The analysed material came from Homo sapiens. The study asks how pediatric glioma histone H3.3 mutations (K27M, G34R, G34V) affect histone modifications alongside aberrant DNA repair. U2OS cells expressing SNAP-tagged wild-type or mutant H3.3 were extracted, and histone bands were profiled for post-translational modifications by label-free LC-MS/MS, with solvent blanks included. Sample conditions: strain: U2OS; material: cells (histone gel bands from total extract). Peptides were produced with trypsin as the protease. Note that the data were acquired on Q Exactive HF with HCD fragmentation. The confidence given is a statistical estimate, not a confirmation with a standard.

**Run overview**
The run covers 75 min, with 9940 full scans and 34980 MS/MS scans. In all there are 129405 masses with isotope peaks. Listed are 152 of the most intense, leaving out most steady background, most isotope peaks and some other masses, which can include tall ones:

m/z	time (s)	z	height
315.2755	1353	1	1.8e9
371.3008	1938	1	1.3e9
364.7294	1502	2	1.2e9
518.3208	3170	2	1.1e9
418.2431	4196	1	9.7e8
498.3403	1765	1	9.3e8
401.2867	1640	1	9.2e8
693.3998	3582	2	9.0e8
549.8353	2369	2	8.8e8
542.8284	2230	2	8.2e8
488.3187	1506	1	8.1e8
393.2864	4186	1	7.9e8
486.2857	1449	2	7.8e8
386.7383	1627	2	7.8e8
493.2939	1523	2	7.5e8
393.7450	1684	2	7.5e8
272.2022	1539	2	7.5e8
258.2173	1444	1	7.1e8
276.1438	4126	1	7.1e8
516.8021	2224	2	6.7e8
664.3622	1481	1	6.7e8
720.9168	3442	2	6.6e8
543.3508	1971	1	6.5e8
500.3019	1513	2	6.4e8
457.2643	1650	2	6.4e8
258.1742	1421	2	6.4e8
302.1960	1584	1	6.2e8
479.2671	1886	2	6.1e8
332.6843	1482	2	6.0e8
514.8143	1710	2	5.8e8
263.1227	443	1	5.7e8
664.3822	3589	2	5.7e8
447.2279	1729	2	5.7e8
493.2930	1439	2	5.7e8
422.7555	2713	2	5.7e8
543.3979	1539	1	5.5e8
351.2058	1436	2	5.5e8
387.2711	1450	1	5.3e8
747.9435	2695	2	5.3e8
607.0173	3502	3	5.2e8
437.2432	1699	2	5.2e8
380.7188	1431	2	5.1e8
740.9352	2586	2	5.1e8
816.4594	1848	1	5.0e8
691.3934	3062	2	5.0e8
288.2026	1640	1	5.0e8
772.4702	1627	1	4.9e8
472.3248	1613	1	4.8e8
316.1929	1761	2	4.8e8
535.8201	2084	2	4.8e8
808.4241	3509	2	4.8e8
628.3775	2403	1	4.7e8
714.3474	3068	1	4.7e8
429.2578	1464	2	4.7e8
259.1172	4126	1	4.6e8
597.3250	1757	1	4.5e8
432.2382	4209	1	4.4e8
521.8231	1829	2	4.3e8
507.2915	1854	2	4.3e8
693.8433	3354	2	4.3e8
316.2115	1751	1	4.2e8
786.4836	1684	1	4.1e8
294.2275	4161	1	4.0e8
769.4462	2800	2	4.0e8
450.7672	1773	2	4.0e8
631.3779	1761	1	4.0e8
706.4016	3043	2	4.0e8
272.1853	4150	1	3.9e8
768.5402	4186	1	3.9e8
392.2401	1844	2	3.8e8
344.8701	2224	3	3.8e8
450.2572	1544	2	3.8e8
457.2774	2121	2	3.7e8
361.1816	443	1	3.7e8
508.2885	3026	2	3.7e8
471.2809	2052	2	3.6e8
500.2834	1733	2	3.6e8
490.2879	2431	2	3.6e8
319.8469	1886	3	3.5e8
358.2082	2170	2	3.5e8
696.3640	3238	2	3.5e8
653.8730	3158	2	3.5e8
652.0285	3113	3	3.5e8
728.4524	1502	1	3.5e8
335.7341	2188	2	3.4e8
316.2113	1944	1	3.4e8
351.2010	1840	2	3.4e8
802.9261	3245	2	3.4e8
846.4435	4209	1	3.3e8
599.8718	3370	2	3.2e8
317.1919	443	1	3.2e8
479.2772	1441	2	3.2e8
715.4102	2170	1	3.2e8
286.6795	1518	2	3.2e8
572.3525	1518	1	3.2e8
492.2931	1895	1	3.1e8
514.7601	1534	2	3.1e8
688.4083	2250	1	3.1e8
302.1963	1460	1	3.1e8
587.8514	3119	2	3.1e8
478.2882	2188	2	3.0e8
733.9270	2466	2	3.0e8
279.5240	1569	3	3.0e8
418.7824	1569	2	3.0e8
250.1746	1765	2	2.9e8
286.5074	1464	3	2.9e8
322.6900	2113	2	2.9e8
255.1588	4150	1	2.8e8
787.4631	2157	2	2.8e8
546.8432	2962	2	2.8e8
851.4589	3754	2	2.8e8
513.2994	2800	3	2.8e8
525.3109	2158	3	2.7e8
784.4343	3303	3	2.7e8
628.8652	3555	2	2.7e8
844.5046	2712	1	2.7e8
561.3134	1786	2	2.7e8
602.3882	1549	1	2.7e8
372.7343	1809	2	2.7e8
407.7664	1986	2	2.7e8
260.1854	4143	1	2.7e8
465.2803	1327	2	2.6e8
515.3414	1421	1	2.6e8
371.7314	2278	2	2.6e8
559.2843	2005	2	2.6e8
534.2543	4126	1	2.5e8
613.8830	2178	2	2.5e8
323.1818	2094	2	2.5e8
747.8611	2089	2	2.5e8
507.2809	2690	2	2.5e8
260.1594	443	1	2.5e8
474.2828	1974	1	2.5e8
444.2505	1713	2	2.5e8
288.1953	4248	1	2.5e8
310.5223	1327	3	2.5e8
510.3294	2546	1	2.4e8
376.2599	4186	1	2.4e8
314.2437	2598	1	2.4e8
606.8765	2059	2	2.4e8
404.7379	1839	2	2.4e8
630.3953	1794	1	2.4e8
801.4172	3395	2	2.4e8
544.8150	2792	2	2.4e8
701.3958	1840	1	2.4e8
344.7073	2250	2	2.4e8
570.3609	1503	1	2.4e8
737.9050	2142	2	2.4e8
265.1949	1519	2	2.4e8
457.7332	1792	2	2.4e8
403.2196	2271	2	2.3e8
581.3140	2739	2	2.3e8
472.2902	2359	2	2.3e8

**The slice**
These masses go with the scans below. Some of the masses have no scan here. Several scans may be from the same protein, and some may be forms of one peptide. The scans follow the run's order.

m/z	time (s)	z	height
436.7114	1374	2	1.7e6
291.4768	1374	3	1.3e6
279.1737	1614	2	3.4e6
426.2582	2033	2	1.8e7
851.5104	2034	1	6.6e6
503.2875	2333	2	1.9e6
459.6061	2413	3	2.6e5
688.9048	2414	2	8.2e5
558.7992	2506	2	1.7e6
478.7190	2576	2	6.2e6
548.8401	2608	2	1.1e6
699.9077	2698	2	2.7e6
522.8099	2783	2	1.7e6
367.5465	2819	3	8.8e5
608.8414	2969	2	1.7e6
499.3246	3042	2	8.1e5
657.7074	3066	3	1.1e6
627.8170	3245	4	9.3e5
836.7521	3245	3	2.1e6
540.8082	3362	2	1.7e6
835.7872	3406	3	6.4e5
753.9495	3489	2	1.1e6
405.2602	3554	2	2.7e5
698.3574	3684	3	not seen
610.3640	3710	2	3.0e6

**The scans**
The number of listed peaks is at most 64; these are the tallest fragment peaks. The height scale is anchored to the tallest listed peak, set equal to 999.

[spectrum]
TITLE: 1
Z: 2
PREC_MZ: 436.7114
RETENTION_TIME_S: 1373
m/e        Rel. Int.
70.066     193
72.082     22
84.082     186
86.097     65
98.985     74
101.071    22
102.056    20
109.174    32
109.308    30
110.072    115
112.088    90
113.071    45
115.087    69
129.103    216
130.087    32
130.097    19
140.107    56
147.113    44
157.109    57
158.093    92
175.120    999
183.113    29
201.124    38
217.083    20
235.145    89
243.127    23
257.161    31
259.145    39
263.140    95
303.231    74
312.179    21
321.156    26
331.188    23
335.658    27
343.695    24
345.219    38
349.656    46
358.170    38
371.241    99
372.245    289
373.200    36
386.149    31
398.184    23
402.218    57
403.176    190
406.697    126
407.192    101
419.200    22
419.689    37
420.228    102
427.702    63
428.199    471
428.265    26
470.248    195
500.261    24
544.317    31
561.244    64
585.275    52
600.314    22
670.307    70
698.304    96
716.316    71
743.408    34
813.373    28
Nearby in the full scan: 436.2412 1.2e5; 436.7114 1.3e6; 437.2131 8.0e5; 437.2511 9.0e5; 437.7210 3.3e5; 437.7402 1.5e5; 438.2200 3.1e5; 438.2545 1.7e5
Ions assigned:
imm(H): 110.072
imm(R-NH3): 112.088
y1-H2O: 157.109
y1-NH3: 158.093
y1: 175.120
y2: 312.179
b6(2+): 349.656
b3-NH3: 386.149
b3: 403.176
precursor-NH3(2+): 428.199
y4: 470.248
b5: 561.244
y5: 585.275
a6: 670.307
b6: 698.304
y6: 716.316
First choice: RMDASHR [99%]
From: Aldehyde dehydrogenase, mitochondrial (ALDH2, P05091)

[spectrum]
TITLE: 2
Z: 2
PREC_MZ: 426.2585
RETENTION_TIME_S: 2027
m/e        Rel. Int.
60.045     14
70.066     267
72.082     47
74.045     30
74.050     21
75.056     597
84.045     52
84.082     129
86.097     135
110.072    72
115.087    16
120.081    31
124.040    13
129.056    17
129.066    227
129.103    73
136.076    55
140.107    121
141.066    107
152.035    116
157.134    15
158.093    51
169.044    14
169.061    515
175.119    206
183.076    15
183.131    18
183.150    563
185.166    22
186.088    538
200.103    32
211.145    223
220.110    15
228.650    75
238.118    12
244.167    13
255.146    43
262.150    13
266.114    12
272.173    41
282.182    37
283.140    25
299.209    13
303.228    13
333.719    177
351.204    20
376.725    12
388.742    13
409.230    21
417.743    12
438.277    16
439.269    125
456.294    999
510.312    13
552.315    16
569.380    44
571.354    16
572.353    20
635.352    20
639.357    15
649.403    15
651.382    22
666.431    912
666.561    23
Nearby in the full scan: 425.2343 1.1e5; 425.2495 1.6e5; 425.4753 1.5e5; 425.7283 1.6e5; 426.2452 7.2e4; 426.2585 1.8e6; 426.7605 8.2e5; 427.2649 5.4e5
Ions assigned:
imm(P): 70.066
imm(Q-NH3): 84.045
imm(L/I): 86.097
a2: 158.093
b2-NH3: 169.061
y1: 175.119
internal PI-CO: 183.150
b2: 186.088
internal PI: 211.145
a3: 255.146
b3-NH3: 266.114
internal PK[Propionyl]: 282.182
b3: 283.140
y5(2+): 333.719
precursor-NH3(2+): 417.743
y3-NH3: 439.269
y3: 456.294
y4: 569.380
y5-NH3: 649.403
y5: 666.431
First choice: GQPIPK[Propionyl]R [90%]
From: Large ribosomal subunit protein uL15m (MRPL15, Q9P015)

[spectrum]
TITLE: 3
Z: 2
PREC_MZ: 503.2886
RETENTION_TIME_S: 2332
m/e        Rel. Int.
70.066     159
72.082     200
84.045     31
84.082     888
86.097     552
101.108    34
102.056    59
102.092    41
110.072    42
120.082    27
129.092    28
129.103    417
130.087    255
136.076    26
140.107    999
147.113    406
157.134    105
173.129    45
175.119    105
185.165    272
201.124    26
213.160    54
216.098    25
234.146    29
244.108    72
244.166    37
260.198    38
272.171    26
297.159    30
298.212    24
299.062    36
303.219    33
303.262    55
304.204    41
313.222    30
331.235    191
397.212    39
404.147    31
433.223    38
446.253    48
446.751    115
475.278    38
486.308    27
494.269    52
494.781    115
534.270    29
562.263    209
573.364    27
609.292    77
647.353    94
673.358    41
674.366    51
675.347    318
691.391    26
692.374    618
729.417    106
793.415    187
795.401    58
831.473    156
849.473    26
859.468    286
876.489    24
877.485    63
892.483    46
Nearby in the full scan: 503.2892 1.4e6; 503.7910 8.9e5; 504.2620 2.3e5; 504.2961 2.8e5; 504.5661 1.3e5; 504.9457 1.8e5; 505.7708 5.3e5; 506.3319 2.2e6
Ions assigned:
imm(E-H2O): 84.045
imm(K-NH3): 84.082
imm(L/I): 86.097
imm(K): 101.108
imm(E): 102.056
imm(F): 120.082
y1-H2O: 129.103
y1-NH3: 130.087
y1: 147.113
y2-H2O: 313.222
y2: 331.235
b3: 433.223
precursor-NH3(2+): 494.781
a4: 534.270
b4: 562.263
y4: 573.364
a5: 647.353
b5: 675.347
a6: 831.473
y6: 849.473
b6: 859.468
First choice: RFEELK[Propionyl]K [90%]
From: IST1 homolog (IST1, P53990)

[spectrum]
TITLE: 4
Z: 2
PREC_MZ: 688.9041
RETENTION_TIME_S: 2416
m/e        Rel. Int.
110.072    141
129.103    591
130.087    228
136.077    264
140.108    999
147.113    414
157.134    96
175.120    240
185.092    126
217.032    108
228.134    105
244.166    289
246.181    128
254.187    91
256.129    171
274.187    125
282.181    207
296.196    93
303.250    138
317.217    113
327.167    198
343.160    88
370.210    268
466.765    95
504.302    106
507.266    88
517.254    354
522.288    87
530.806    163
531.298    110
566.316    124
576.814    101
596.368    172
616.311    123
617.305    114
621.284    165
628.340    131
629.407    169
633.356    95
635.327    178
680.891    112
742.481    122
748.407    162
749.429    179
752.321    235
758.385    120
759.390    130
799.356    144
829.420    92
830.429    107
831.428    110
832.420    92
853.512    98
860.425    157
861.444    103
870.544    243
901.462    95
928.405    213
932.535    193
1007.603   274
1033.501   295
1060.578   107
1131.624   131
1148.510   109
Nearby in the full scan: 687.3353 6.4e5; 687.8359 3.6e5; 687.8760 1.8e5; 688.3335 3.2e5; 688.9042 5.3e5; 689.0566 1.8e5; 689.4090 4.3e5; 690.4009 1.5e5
Ions assigned:
imm(H): 110.072
y1-H2O: 129.103
y1-NH3: 130.087
y1: 147.113
y2: 246.181
y3: 317.217
b3: 370.210
b7(2+): 466.765
y8(2+): 504.302
b4: 507.266
b8-NH3(2+): 522.288
b8(2+): 530.806
b9(2+): 566.316
y9(2+): 596.368
b5-H2O: 617.305
y5: 629.407
b5: 635.327
y6: 742.481
b6: 748.407
y7-NH3: 853.512
y7: 870.544
b7: 932.535
y8: 1007.603
b8: 1060.578
b9: 1131.624
First choice: ANK[Propionyl]HQIK[Propionyl]QAVK [90%]
From: Large ribosomal subunit protein uL23 (RPL23A, P62750)

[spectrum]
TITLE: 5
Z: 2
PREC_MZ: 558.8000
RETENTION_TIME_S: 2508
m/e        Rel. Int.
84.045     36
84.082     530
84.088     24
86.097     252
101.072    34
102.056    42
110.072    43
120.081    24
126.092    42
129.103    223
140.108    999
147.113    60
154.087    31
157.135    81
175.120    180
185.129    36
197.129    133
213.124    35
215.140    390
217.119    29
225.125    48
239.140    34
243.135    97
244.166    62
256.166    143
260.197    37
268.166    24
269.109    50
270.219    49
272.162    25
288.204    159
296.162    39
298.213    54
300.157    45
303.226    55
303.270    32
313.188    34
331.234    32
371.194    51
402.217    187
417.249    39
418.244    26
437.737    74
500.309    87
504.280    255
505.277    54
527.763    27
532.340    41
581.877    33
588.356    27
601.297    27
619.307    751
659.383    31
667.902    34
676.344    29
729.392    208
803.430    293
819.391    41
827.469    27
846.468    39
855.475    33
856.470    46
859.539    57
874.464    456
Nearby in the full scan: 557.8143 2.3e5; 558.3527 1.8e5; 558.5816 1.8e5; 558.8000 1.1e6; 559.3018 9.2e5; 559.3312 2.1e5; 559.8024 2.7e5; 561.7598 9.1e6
Ions assigned:
imm(E-H2O): 84.045
imm(L/I): 86.097
a1: 102.056
internal LA-CO: 157.135
y1: 175.120
internal LA: 185.129
a2: 215.140
b2-H2O: 225.125
b2: 243.135
internal AK[Propionyl]: 256.166
internal K[Propionyl]D-CO: 272.162
y2: 288.204
b3-H2O: 296.162
internal K[Propionyl]D: 300.157
internal AK[Propionyl]D: 371.194
y6(2+): 402.217
y3: 417.249
y7(2+): 437.737
y4: 504.280
y5-H2O: 601.297
y5: 619.307
y6: 803.430
y7: 874.464
First choice: ELAK[Propionyl]DSELR [90%]
From: KRR1 small subunit processome component homolog (KRR1, Q13601)

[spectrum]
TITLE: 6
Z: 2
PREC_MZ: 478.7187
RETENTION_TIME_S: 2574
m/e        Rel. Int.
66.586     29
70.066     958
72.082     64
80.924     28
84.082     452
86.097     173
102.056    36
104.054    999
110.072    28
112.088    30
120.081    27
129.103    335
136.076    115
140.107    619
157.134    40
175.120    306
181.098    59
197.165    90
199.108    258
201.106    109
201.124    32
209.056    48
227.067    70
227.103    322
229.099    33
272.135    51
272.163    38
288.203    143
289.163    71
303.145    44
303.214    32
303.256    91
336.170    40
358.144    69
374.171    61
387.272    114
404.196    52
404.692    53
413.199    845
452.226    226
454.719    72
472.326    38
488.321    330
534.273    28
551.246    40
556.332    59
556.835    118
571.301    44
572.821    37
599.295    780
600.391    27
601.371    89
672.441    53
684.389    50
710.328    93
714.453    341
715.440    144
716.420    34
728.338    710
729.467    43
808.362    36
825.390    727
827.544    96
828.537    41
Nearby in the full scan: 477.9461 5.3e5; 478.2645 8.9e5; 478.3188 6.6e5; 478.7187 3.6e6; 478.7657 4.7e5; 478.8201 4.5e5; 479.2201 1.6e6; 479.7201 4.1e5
Ions assigned:
imm(P): 70.066
imm(E): 102.056
imm(M): 104.054
imm(R-NH3): 112.088
imm(F): 120.081
imm(Y): 136.076
y1: 175.120
internal PE-CO: 199.108
a2: 201.106
internal PE: 227.103
b2: 229.099
y2-NH3: 272.135
y2: 289.163
b3: 358.144
internal PEF: 374.171
y6-H2O(2+): 404.196
y6(2+): 413.199
y3: 452.226
y4: 599.295
y5-H2O: 710.328
y5: 728.338
y6-NH3: 808.362
y6: 825.390
First choice: MPEFYNR [99%]
From: Argininosuccinate synthase (ASS1, P00966)

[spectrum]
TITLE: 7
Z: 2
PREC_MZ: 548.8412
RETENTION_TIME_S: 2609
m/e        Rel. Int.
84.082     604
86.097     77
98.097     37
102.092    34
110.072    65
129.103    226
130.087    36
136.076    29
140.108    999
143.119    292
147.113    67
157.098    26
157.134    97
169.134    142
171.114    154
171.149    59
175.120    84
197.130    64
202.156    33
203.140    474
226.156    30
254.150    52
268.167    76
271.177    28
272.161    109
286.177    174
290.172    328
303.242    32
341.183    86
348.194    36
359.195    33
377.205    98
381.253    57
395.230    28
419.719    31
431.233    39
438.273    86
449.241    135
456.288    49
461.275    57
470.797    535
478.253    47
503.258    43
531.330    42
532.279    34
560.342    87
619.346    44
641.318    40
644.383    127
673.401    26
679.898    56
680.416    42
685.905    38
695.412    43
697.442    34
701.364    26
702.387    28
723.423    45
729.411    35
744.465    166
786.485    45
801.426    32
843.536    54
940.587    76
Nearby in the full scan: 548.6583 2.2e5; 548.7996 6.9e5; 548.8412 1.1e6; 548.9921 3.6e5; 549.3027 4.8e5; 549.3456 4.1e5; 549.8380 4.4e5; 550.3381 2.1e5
Ions assigned:
imm(K-NH3): 84.082
a2: 129.103
y1-NH3: 130.087
y1: 147.113
b2: 157.098
a3: 226.156
b3: 254.150
y5-NH3(2+): 272.161
internal PVK[Propionyl]: 381.253
y4: 461.275
y8(2+): 470.797
y5: 560.342
internal PVK[Propionyl]VTN: 695.412
y6: 744.465
y7: 843.536
y8: 940.587
First choice: GVPVK[Propionyl]VTNVK [90%]
From: Argininosuccinate synthase (ASS1, P00966)

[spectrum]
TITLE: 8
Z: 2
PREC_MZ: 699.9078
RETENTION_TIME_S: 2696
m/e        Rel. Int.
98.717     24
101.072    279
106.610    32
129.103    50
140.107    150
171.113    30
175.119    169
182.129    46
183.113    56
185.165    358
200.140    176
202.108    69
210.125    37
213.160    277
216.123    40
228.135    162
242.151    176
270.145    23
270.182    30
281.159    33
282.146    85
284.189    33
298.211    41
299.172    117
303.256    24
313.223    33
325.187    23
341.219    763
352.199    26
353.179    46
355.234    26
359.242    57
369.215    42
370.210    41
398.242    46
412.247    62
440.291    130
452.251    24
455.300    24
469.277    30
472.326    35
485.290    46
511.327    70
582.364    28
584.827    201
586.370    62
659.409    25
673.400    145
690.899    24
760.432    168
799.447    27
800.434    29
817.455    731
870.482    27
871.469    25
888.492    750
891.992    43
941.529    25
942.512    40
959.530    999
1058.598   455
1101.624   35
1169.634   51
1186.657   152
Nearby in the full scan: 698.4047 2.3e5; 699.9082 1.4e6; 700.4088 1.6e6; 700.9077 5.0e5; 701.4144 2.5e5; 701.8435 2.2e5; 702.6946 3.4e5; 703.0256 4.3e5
Ions assigned:
imm(Q): 101.072
internal VA: 171.113
y1: 175.119
a2: 185.165
internal QV-CO: 200.140
b2: 213.160
internal QV: 228.135
internal IQ: 242.151
internal LK[Propionyl]: 298.211
internal QVA: 299.172
a3: 313.223
b3: 341.219
y2: 359.242
internal QVAA: 370.210
b4: 440.291
y3-NH3: 455.300
y3: 472.326
b5: 511.327
b6: 582.364
y11-H2O(2+): 584.827
y4: 586.370
y5: 673.400
precursor-H2O(2+): 690.899
y6: 760.432
y7-H2O: 799.447
y7-NH3: 800.434
y7: 817.455
y8-H2O: 870.482
y8-NH3: 871.469
y8: 888.492
y9: 959.530
y10: 1058.598
y11-NH3: 1169.634
y11: 1186.657
First choice: VIQVAAGSSNLK[Propionyl]R [90%]
From: Aldehyde dehydrogenase, mitochondrial (ALDH2, P05091)

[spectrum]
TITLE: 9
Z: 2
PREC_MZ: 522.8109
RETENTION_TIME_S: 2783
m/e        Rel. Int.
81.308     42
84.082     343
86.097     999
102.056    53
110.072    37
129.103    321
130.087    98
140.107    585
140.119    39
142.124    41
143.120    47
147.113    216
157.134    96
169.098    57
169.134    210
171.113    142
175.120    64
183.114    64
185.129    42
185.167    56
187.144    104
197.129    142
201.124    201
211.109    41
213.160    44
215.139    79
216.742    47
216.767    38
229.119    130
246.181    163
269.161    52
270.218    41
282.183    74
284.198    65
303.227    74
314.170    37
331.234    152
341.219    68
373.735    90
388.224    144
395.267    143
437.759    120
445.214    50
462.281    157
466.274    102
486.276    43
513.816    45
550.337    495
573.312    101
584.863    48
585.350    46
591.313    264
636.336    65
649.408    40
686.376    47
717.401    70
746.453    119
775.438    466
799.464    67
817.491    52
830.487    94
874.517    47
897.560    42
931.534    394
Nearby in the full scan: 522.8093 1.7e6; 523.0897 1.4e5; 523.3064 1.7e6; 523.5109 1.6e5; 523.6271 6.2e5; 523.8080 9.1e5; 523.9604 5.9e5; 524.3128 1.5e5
Ions assigned:
imm(K-NH3): 84.082
imm(L/I): 86.097
imm(E): 102.056
y1-H2O: 129.103
y1-NH3: 130.087
a2: 143.120
y1: 147.113
b2: 171.113
internal VK[Propionyl]: 284.198
internal K[Propionyl]E: 314.170
y2: 331.234
internal GVK[Propionyl]: 341.219
y5(2+): 388.224
y6(2+): 437.759
internal K[Propionyl]EM: 445.214
y3: 462.281
y7(2+): 466.274
y4-H2O: 573.312
y4: 591.313
y5: 775.438
y6: 874.517
y7: 931.534
First choice: LGVK[Propionyl]EMK[Propionyl]K [90%]
From: Charged multivesicular body protein 5 (CHMP5, Q9NZZ3)

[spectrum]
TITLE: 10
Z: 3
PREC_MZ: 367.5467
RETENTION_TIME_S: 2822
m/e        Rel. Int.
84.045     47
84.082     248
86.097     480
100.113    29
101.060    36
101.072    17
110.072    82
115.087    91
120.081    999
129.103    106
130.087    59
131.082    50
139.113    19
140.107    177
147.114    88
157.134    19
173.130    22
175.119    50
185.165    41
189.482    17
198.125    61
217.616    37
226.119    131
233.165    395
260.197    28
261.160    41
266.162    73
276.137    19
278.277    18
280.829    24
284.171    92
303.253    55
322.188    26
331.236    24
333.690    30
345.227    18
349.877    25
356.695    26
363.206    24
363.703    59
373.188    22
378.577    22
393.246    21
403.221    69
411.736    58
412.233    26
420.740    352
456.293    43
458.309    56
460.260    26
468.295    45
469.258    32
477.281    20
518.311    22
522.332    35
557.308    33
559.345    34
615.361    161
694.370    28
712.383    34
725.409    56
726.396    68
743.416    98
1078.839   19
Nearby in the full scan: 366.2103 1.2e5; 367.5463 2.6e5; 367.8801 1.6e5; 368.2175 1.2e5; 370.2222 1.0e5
Ions assigned:
imm(Q-NH3): 84.045
imm(K-NH3): 84.082
imm(L/I): 86.097
imm(Q): 101.072
imm(H): 110.072
imm(F): 120.081
y1-H2O: 129.103
y1-NH3: 130.087
y1: 147.114
internal PQ-CO: 198.125
internal PQ: 226.119
a2: 233.165
b2: 261.160
y2-H2O: 266.162
y6(3+): 280.829
y2: 284.171
internal K[Propionyl]H: 322.188
y5-NH3(2+): 363.703
internal PQF: 373.188
y6-NH3(2+): 412.233
y6(2+): 420.740
y3: 468.295
b7-NH3(2+): 469.258
y7(2+): 477.281
internal PQFK[Propionyl]: 557.308
y4: 615.361
internal PQFK[Propionyl]H: 694.370
y5-NH3: 726.396
y5: 743.416
First choice: FLPQFK[Propionyl]HK [90%]
From: KRR1 small subunit processome component homolog (KRR1, Q13601)

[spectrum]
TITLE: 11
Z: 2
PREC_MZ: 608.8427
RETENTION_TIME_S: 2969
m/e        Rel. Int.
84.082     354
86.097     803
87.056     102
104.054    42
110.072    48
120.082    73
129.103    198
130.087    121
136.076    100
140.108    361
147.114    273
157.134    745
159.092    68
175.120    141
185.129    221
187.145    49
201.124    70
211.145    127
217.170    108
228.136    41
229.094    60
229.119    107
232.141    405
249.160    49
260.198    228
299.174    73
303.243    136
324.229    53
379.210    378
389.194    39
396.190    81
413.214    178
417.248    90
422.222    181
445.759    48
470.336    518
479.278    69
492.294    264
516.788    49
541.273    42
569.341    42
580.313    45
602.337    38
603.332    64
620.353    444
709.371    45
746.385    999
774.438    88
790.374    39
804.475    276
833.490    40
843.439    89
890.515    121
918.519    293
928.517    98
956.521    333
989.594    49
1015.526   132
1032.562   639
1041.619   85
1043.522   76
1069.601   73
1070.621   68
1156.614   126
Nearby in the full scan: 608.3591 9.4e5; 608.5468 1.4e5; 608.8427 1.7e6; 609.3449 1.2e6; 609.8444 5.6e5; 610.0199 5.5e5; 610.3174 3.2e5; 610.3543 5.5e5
Ions assigned:
imm(L/I): 86.097
imm(N): 87.056
imm(F): 120.082
a2: 157.134
y1: 175.120
b2: 185.129
internal IN: 228.136
internal NN: 229.094
y2: 232.141
b3: 299.174
y3: 379.210
b4-NH3: 396.190
b4: 413.214
y4: 492.294
y8(2+): 516.788
internal NNK[Propionyl]Q: 541.273
b5-NH3: 580.313
y5-NH3: 603.332
y5: 620.353
y6: 804.475
y7: 918.519
y8-NH3: 1015.526
y8: 1032.562
First choice: AINNK[Propionyl]QLFGR [90%]
From: Zinc finger CCHC-type and RNA-binding motif-containing protein 1 (ZCRB1, Q8TBF4)

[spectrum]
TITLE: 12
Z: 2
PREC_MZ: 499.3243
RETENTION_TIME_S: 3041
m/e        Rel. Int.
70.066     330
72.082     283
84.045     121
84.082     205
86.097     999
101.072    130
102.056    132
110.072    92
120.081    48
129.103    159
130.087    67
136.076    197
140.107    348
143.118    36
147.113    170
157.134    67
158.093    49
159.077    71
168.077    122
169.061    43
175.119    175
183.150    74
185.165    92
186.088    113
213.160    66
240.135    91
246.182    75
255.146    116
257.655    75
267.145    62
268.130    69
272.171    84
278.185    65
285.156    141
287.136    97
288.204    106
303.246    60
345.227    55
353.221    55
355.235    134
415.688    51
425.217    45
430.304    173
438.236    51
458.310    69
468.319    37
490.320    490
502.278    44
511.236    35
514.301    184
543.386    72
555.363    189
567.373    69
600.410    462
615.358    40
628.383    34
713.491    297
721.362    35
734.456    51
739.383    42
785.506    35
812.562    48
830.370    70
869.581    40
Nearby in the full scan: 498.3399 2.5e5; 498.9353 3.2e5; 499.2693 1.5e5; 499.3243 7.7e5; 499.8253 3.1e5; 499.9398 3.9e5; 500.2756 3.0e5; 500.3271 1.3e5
Ions assigned:
imm(V): 72.082
imm(Q-NH3): 84.045
imm(K-NH3): 84.082
imm(L/I): 86.097
a1: 101.072
y1-H2O: 129.103
y1-NH3: 130.087
y1: 147.113
a2: 158.093
b2-H2O: 168.077
b2-NH3: 169.061
internal VL-CO: 185.165
b2: 186.088
internal VL: 213.160
y2: 246.182
b3-H2O: 267.145
b3-NH3: 268.130
b3: 285.156
internal GIK[Propionyl]: 355.235
y3: 430.304
b5-NH3: 438.236
internal LGIK[Propionyl]: 468.319
precursor-H2O(2+): 490.320
y4: 543.386
y5: 600.410
y6: 713.491
b7-H2O: 734.456
y7: 812.562
y8: 869.581
First choice: QGVLGIK[Propionyl]VK [90%]
From: Small ribosomal subunit protein uS3 (RPS3, P23396)

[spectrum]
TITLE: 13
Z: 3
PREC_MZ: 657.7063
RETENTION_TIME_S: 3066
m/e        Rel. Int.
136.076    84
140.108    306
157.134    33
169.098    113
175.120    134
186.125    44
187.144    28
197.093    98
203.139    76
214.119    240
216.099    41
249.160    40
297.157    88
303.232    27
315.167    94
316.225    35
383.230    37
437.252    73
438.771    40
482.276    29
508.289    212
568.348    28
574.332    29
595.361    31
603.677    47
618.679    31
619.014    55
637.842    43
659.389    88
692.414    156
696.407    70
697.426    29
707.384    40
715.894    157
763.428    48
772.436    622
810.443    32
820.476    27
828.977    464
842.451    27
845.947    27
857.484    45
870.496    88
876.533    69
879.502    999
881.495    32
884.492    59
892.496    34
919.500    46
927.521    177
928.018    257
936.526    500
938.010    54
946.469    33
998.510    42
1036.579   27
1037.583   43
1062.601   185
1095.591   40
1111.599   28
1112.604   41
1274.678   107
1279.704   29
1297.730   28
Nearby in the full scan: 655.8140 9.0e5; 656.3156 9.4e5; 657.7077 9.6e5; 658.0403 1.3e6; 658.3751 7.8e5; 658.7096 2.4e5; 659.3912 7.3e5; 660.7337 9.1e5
Ions assigned:
imm(Y): 136.076
y1: 175.120
a2: 186.125
b2-NH3: 197.093
b2: 214.119
internal NT: 216.099
b3-H2O: 297.157
b3: 315.167
y3: 437.252
y6(2+): 438.771
internal IRPD: 482.276
y4: 508.289
y10(2+): 637.842
y5: 692.414
y11-NH3(2+): 707.384
y11(2+): 715.894
y12-H2O(2+): 763.428
y12(2+): 772.436
y13(2+): 828.977
y14-H2O(2+): 870.496
y6: 876.533
y14(2+): 879.502
b8-NH3: 892.496
y15-H2O(2+): 927.521
y15-NH3(2+): 928.018
y15(2+): 936.526
y8: 1062.601
b10: 1095.591
y10: 1274.678
b11: 1279.704
First choice: VNTLIRPDGEK[Propionyl]K[Propionyl]AYVR [90%]
From: Large ribosomal subunit protein uL23 (RPL23A, P62750)

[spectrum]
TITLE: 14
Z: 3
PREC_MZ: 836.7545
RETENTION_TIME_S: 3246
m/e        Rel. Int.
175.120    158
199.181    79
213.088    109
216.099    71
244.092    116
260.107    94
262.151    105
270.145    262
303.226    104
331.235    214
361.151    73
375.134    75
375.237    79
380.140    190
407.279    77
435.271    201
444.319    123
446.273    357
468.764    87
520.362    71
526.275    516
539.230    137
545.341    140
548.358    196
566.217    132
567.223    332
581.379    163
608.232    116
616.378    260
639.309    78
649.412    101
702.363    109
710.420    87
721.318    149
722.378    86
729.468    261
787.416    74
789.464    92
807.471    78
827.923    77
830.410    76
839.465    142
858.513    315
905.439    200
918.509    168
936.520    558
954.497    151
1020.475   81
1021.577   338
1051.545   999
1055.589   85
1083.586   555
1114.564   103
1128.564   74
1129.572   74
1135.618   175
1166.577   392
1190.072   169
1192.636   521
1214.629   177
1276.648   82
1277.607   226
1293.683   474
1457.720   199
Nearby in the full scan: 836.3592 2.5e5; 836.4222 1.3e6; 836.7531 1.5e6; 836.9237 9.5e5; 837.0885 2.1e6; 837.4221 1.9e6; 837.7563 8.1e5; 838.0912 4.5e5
Ions assigned:
a2: 199.181
internal DP: 213.088
internal QD-CO: 216.099
internal QD: 244.092
internal MQ: 260.107
y2: 331.235
internal MQD: 375.134
a4: 407.279
b4: 435.271
y3: 444.319
b9(2+): 468.764
a5: 520.362
y8(2+): 526.275
b5: 548.358
y4: 581.379
internal PDEEH: 608.232
y10-NH3(2+): 639.309
b6: 649.412
y5: 710.420
internal PDEEHL: 721.318
b8-H2O: 789.464
b8: 807.471
y6: 839.465
b9-H2O: 918.509
b9: 936.520
y7: 954.497
y8: 1051.545
a10: 1055.589
b10: 1083.586
y9: 1166.577
b11: 1214.629
y10-NH3: 1277.607
b13: 1457.720
First choice: ILAHLTGTEFMQDPDEEHLK[Propionyl]K [90%]
From: PDZ and LIM domain protein 7 (PDLIM7, Q9NR12)

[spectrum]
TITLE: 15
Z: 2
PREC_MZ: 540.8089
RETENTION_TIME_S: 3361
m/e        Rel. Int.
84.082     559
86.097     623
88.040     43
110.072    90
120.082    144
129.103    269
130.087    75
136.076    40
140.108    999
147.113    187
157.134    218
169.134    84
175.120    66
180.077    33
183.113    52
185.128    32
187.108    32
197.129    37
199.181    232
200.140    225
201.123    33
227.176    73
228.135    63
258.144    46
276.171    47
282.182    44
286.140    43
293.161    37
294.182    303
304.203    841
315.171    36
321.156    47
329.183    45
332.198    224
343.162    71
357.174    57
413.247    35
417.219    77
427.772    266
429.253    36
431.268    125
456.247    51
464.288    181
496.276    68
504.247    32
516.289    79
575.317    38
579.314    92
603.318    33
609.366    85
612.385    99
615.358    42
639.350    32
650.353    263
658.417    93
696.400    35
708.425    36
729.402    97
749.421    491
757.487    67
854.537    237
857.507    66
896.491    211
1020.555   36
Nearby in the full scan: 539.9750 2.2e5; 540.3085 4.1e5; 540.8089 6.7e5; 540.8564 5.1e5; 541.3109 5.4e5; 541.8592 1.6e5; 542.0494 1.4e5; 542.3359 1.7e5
Ions assigned:
imm(K-NH3): 84.082
imm(L/I): 86.097
imm(D): 88.040
imm(F): 120.082
y1-H2O: 129.103
y1-NH3: 130.087
y1: 147.113
a1: 157.134
y2-H2O: 276.171
internal VAD: 286.140
y2: 294.182
a2: 304.203
b2-NH3: 315.171
b2: 332.198
internal VADG: 343.162
b3: 431.268
y4: 464.288
y5: 579.314
y6: 650.353
y7: 749.421
y8: 896.491
First choice: K[Propionyl]FVADGIFK [90%]
From: Small ribosomal subunit protein uS3 (RPS3, P23396)

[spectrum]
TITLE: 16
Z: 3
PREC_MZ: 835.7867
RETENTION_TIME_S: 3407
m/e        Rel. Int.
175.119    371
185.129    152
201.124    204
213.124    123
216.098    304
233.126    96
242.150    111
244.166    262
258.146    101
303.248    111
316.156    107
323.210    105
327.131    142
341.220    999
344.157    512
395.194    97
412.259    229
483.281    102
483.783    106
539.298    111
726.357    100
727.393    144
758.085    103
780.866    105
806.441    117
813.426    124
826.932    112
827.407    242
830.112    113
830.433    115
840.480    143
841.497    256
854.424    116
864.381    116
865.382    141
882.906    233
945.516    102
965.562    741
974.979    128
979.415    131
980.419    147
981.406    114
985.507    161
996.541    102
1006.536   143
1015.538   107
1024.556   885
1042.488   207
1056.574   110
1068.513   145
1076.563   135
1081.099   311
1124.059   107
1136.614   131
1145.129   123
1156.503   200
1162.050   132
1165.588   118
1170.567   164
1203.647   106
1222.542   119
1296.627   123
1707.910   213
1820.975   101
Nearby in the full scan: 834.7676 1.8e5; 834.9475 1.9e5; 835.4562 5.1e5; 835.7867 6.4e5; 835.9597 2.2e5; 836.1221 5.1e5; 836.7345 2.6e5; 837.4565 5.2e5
Ions assigned:
b2: 216.098
y2: 244.166
internal GTV: 258.146
a3: 316.156
y3-H2O: 323.210
b3-NH3: 327.131
y3: 341.220
b3: 344.157
internal EAPP: 395.194
y4: 412.259
y7: 727.393
y8: 840.480
y16(2+): 945.516
y18-H2O(2+): 1015.538
y18(2+): 1024.556
y19(2+): 1081.099
y20-NH3(2+): 1136.614
y20(2+): 1145.129
First choice: TNQIGTVNDRLMHK[Propionyl]LSVEAPPK selected as M+1 [40%]
From: IST1 homolog (IST1, P53990), if the peptide is right

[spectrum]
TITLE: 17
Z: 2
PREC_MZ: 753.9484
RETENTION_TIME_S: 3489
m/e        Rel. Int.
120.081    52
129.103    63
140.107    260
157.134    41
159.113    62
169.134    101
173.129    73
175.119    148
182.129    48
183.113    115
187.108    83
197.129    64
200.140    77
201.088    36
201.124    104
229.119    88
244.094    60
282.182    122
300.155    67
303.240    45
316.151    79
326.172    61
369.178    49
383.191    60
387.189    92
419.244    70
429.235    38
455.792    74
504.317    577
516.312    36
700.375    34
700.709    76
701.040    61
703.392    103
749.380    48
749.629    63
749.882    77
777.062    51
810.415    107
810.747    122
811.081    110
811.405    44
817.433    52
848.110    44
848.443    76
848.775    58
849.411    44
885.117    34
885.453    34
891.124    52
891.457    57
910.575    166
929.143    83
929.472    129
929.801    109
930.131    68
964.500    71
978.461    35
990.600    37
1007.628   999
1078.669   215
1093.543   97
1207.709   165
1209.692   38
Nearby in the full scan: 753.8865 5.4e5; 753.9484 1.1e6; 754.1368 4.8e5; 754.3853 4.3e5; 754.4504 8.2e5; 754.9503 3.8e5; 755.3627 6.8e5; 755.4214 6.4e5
Ions assigned:
internal SV-CO: 159.113
a2: 173.129
y1: 175.119
b2-H2O: 183.113
internal SV: 187.108
internal EA: 201.088
b2: 201.124
internal VE: 229.119
b3-H2O: 282.182
internal VEA: 300.155
internal SVE: 316.151
internal SVEA: 387.189
b4: 429.235
y7(2+): 455.792
y8(2+): 504.317
y4: 516.312
y7: 910.575
y8-NH3: 990.600
y8: 1007.628
y9: 1078.669
y10: 1207.709
First choice: LSVEAPPK[Propionyl]ILVER [90%]
From: IST1 homolog (IST1, P53990)

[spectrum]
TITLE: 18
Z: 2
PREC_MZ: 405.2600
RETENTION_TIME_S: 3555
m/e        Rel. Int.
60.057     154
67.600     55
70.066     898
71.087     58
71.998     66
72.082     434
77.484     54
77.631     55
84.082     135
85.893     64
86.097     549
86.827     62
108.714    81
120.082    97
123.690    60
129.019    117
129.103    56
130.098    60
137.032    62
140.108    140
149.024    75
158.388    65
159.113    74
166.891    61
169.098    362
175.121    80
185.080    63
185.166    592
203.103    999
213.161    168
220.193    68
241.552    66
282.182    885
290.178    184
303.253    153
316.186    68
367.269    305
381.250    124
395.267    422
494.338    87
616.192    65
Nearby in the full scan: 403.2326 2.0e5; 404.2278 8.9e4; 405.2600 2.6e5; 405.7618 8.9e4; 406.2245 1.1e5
Ions assigned:
imm(P): 70.066
imm(V): 72.082
imm(L/I): 86.097
internal PA: 169.098
a2: 185.166
y2: 203.103
b2: 213.161
internal LPA: 282.182
y3: 316.186
b4: 381.250
internal LPAL: 395.267
b5: 494.338
First choice: VLPALLPS [45%]
From: Fumarylacetoacetase (FAH, P16930), if the peptide is right

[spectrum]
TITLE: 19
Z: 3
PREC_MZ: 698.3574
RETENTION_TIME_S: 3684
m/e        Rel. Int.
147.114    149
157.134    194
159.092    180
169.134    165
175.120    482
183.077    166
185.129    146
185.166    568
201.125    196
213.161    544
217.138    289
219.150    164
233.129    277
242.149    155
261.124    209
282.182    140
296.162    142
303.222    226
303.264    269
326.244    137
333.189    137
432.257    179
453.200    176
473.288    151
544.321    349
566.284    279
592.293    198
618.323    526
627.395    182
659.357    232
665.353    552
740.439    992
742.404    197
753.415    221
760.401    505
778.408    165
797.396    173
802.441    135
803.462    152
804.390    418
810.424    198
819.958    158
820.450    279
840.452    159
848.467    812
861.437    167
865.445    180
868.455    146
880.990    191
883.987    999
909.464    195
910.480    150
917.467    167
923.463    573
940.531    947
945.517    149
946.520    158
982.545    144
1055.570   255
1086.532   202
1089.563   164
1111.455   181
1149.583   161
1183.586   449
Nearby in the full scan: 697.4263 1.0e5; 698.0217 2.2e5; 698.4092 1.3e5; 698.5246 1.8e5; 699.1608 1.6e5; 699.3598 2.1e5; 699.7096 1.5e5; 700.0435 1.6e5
Ions assigned:
y1: 175.120
a2: 217.138
internal PPEE: 453.200
y3: 473.288
y4: 544.321
internal PPEEL: 566.284
y9(2+): 592.293
y5: 659.357
internal PPEELV: 665.353
y6: 760.401
b7: 810.424
y7: 923.463
y8: 1086.532
y9: 1183.586
First choice: MLPPEELVPYYTDAK[Propionyl]NR selected as M+1 [90%]
From: Large ribosomal subunit protein uL15m (MRPL15, Q9P015)

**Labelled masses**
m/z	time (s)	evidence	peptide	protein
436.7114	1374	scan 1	RMDASHR	ALDH2
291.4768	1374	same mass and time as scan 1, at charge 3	RMDASHR	ALDH2
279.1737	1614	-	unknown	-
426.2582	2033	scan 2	GQPIPK[Propionyl]R	MRPL15
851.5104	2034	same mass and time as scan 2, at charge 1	GQPIPK[Propionyl]R	MRPL15
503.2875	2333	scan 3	RFEELK[Propionyl]K	IST1
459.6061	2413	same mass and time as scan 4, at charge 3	ANK[Propionyl]HQIK[Propionyl]QAVK	RPL23A
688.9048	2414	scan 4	ANK[Propionyl]HQIK[Propionyl]QAVK	RPL23A
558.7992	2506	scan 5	ELAK[Propionyl]DSELR	KRR1
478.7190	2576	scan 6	MPEFYNR	ASS1
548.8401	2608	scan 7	GVPVK[Propionyl]VTNVK	ASS1
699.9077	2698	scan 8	VIQVAAGSSNLK[Propionyl]R	ALDH2
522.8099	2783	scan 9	LGVK[Propionyl]EMK[Propionyl]K	CHMP5
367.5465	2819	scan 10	FLPQFK[Propionyl]HK	KRR1
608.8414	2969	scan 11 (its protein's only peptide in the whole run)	AINNK[Propionyl]QLFGR	ZCRB1 (rests on one peptide)
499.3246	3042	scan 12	QGVLGIK[Propionyl]VK	RPS3
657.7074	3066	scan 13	VNTLIRPDGEK[Propionyl]K[Propionyl]AYVR	RPL23A
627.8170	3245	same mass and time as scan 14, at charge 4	ILAHLTGTEFMQDPDEEHLK[Propionyl]K	PDLIM7
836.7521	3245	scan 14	ILAHLTGTEFMQDPDEEHLK[Propionyl]K	PDLIM7
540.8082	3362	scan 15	K[Propionyl]FVADGIFK	RPS3
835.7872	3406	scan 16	TNQIGTVNDRLMHK[Propionyl]LSVEAPPK selected as M+1 (only a guess)	IST1, if the peptide is right
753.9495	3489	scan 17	LSVEAPPK[Propionyl]ILVER	IST1
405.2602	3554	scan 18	VLPALLPS (only a guess)	FAH, if the peptide is right
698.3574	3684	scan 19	MLPPEELVPYYTDAK[Propionyl]NR selected as M+1	MRPL15
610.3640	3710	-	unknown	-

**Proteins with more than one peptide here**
- Scans 1 and 8: 2 peptides of Aldehyde dehydrogenase, mitochondrial (ALDH2, P05091). These scans cover residues 95-101 and 269-281 of its 517 residues.
- Scans 2 and 19: 2 peptides of Large ribosomal subunit protein uL15m (MRPL15, Q9P015). These scans cover residues 197-220 of its 296 residues.
- Scans 3 and 17: 2 peptides of IST1 homolog (IST1, P53990). These scans cover residues 152-164 and 356-362 of its 364 residues. Scan 16 may belong here too.
- Scans 4 and 13: 2 peptides of Large ribosomal subunit protein uL23 (RPL23A, P62750). These scans cover residues 104-114 and 124-139 of its 156 residues.
- Scans 5 and 10: 2 peptides of KRR1 small subunit processome component homolog (KRR1, Q13601). These scans cover residues 227-235 and 242-249 of its 381 residues.
- Scans 6 and 7: 2 peptides of Argininosuccinate synthase (ASS1, P00966). These scans cover residues 147-153 and 230-239 of its 412 residues.
- Scans 12 and 15: 2 peptides of Small ribosomal subunit protein uS3 (RPS3, P23396). These scans cover residues 10-18 and 179-187 of its 243 residues.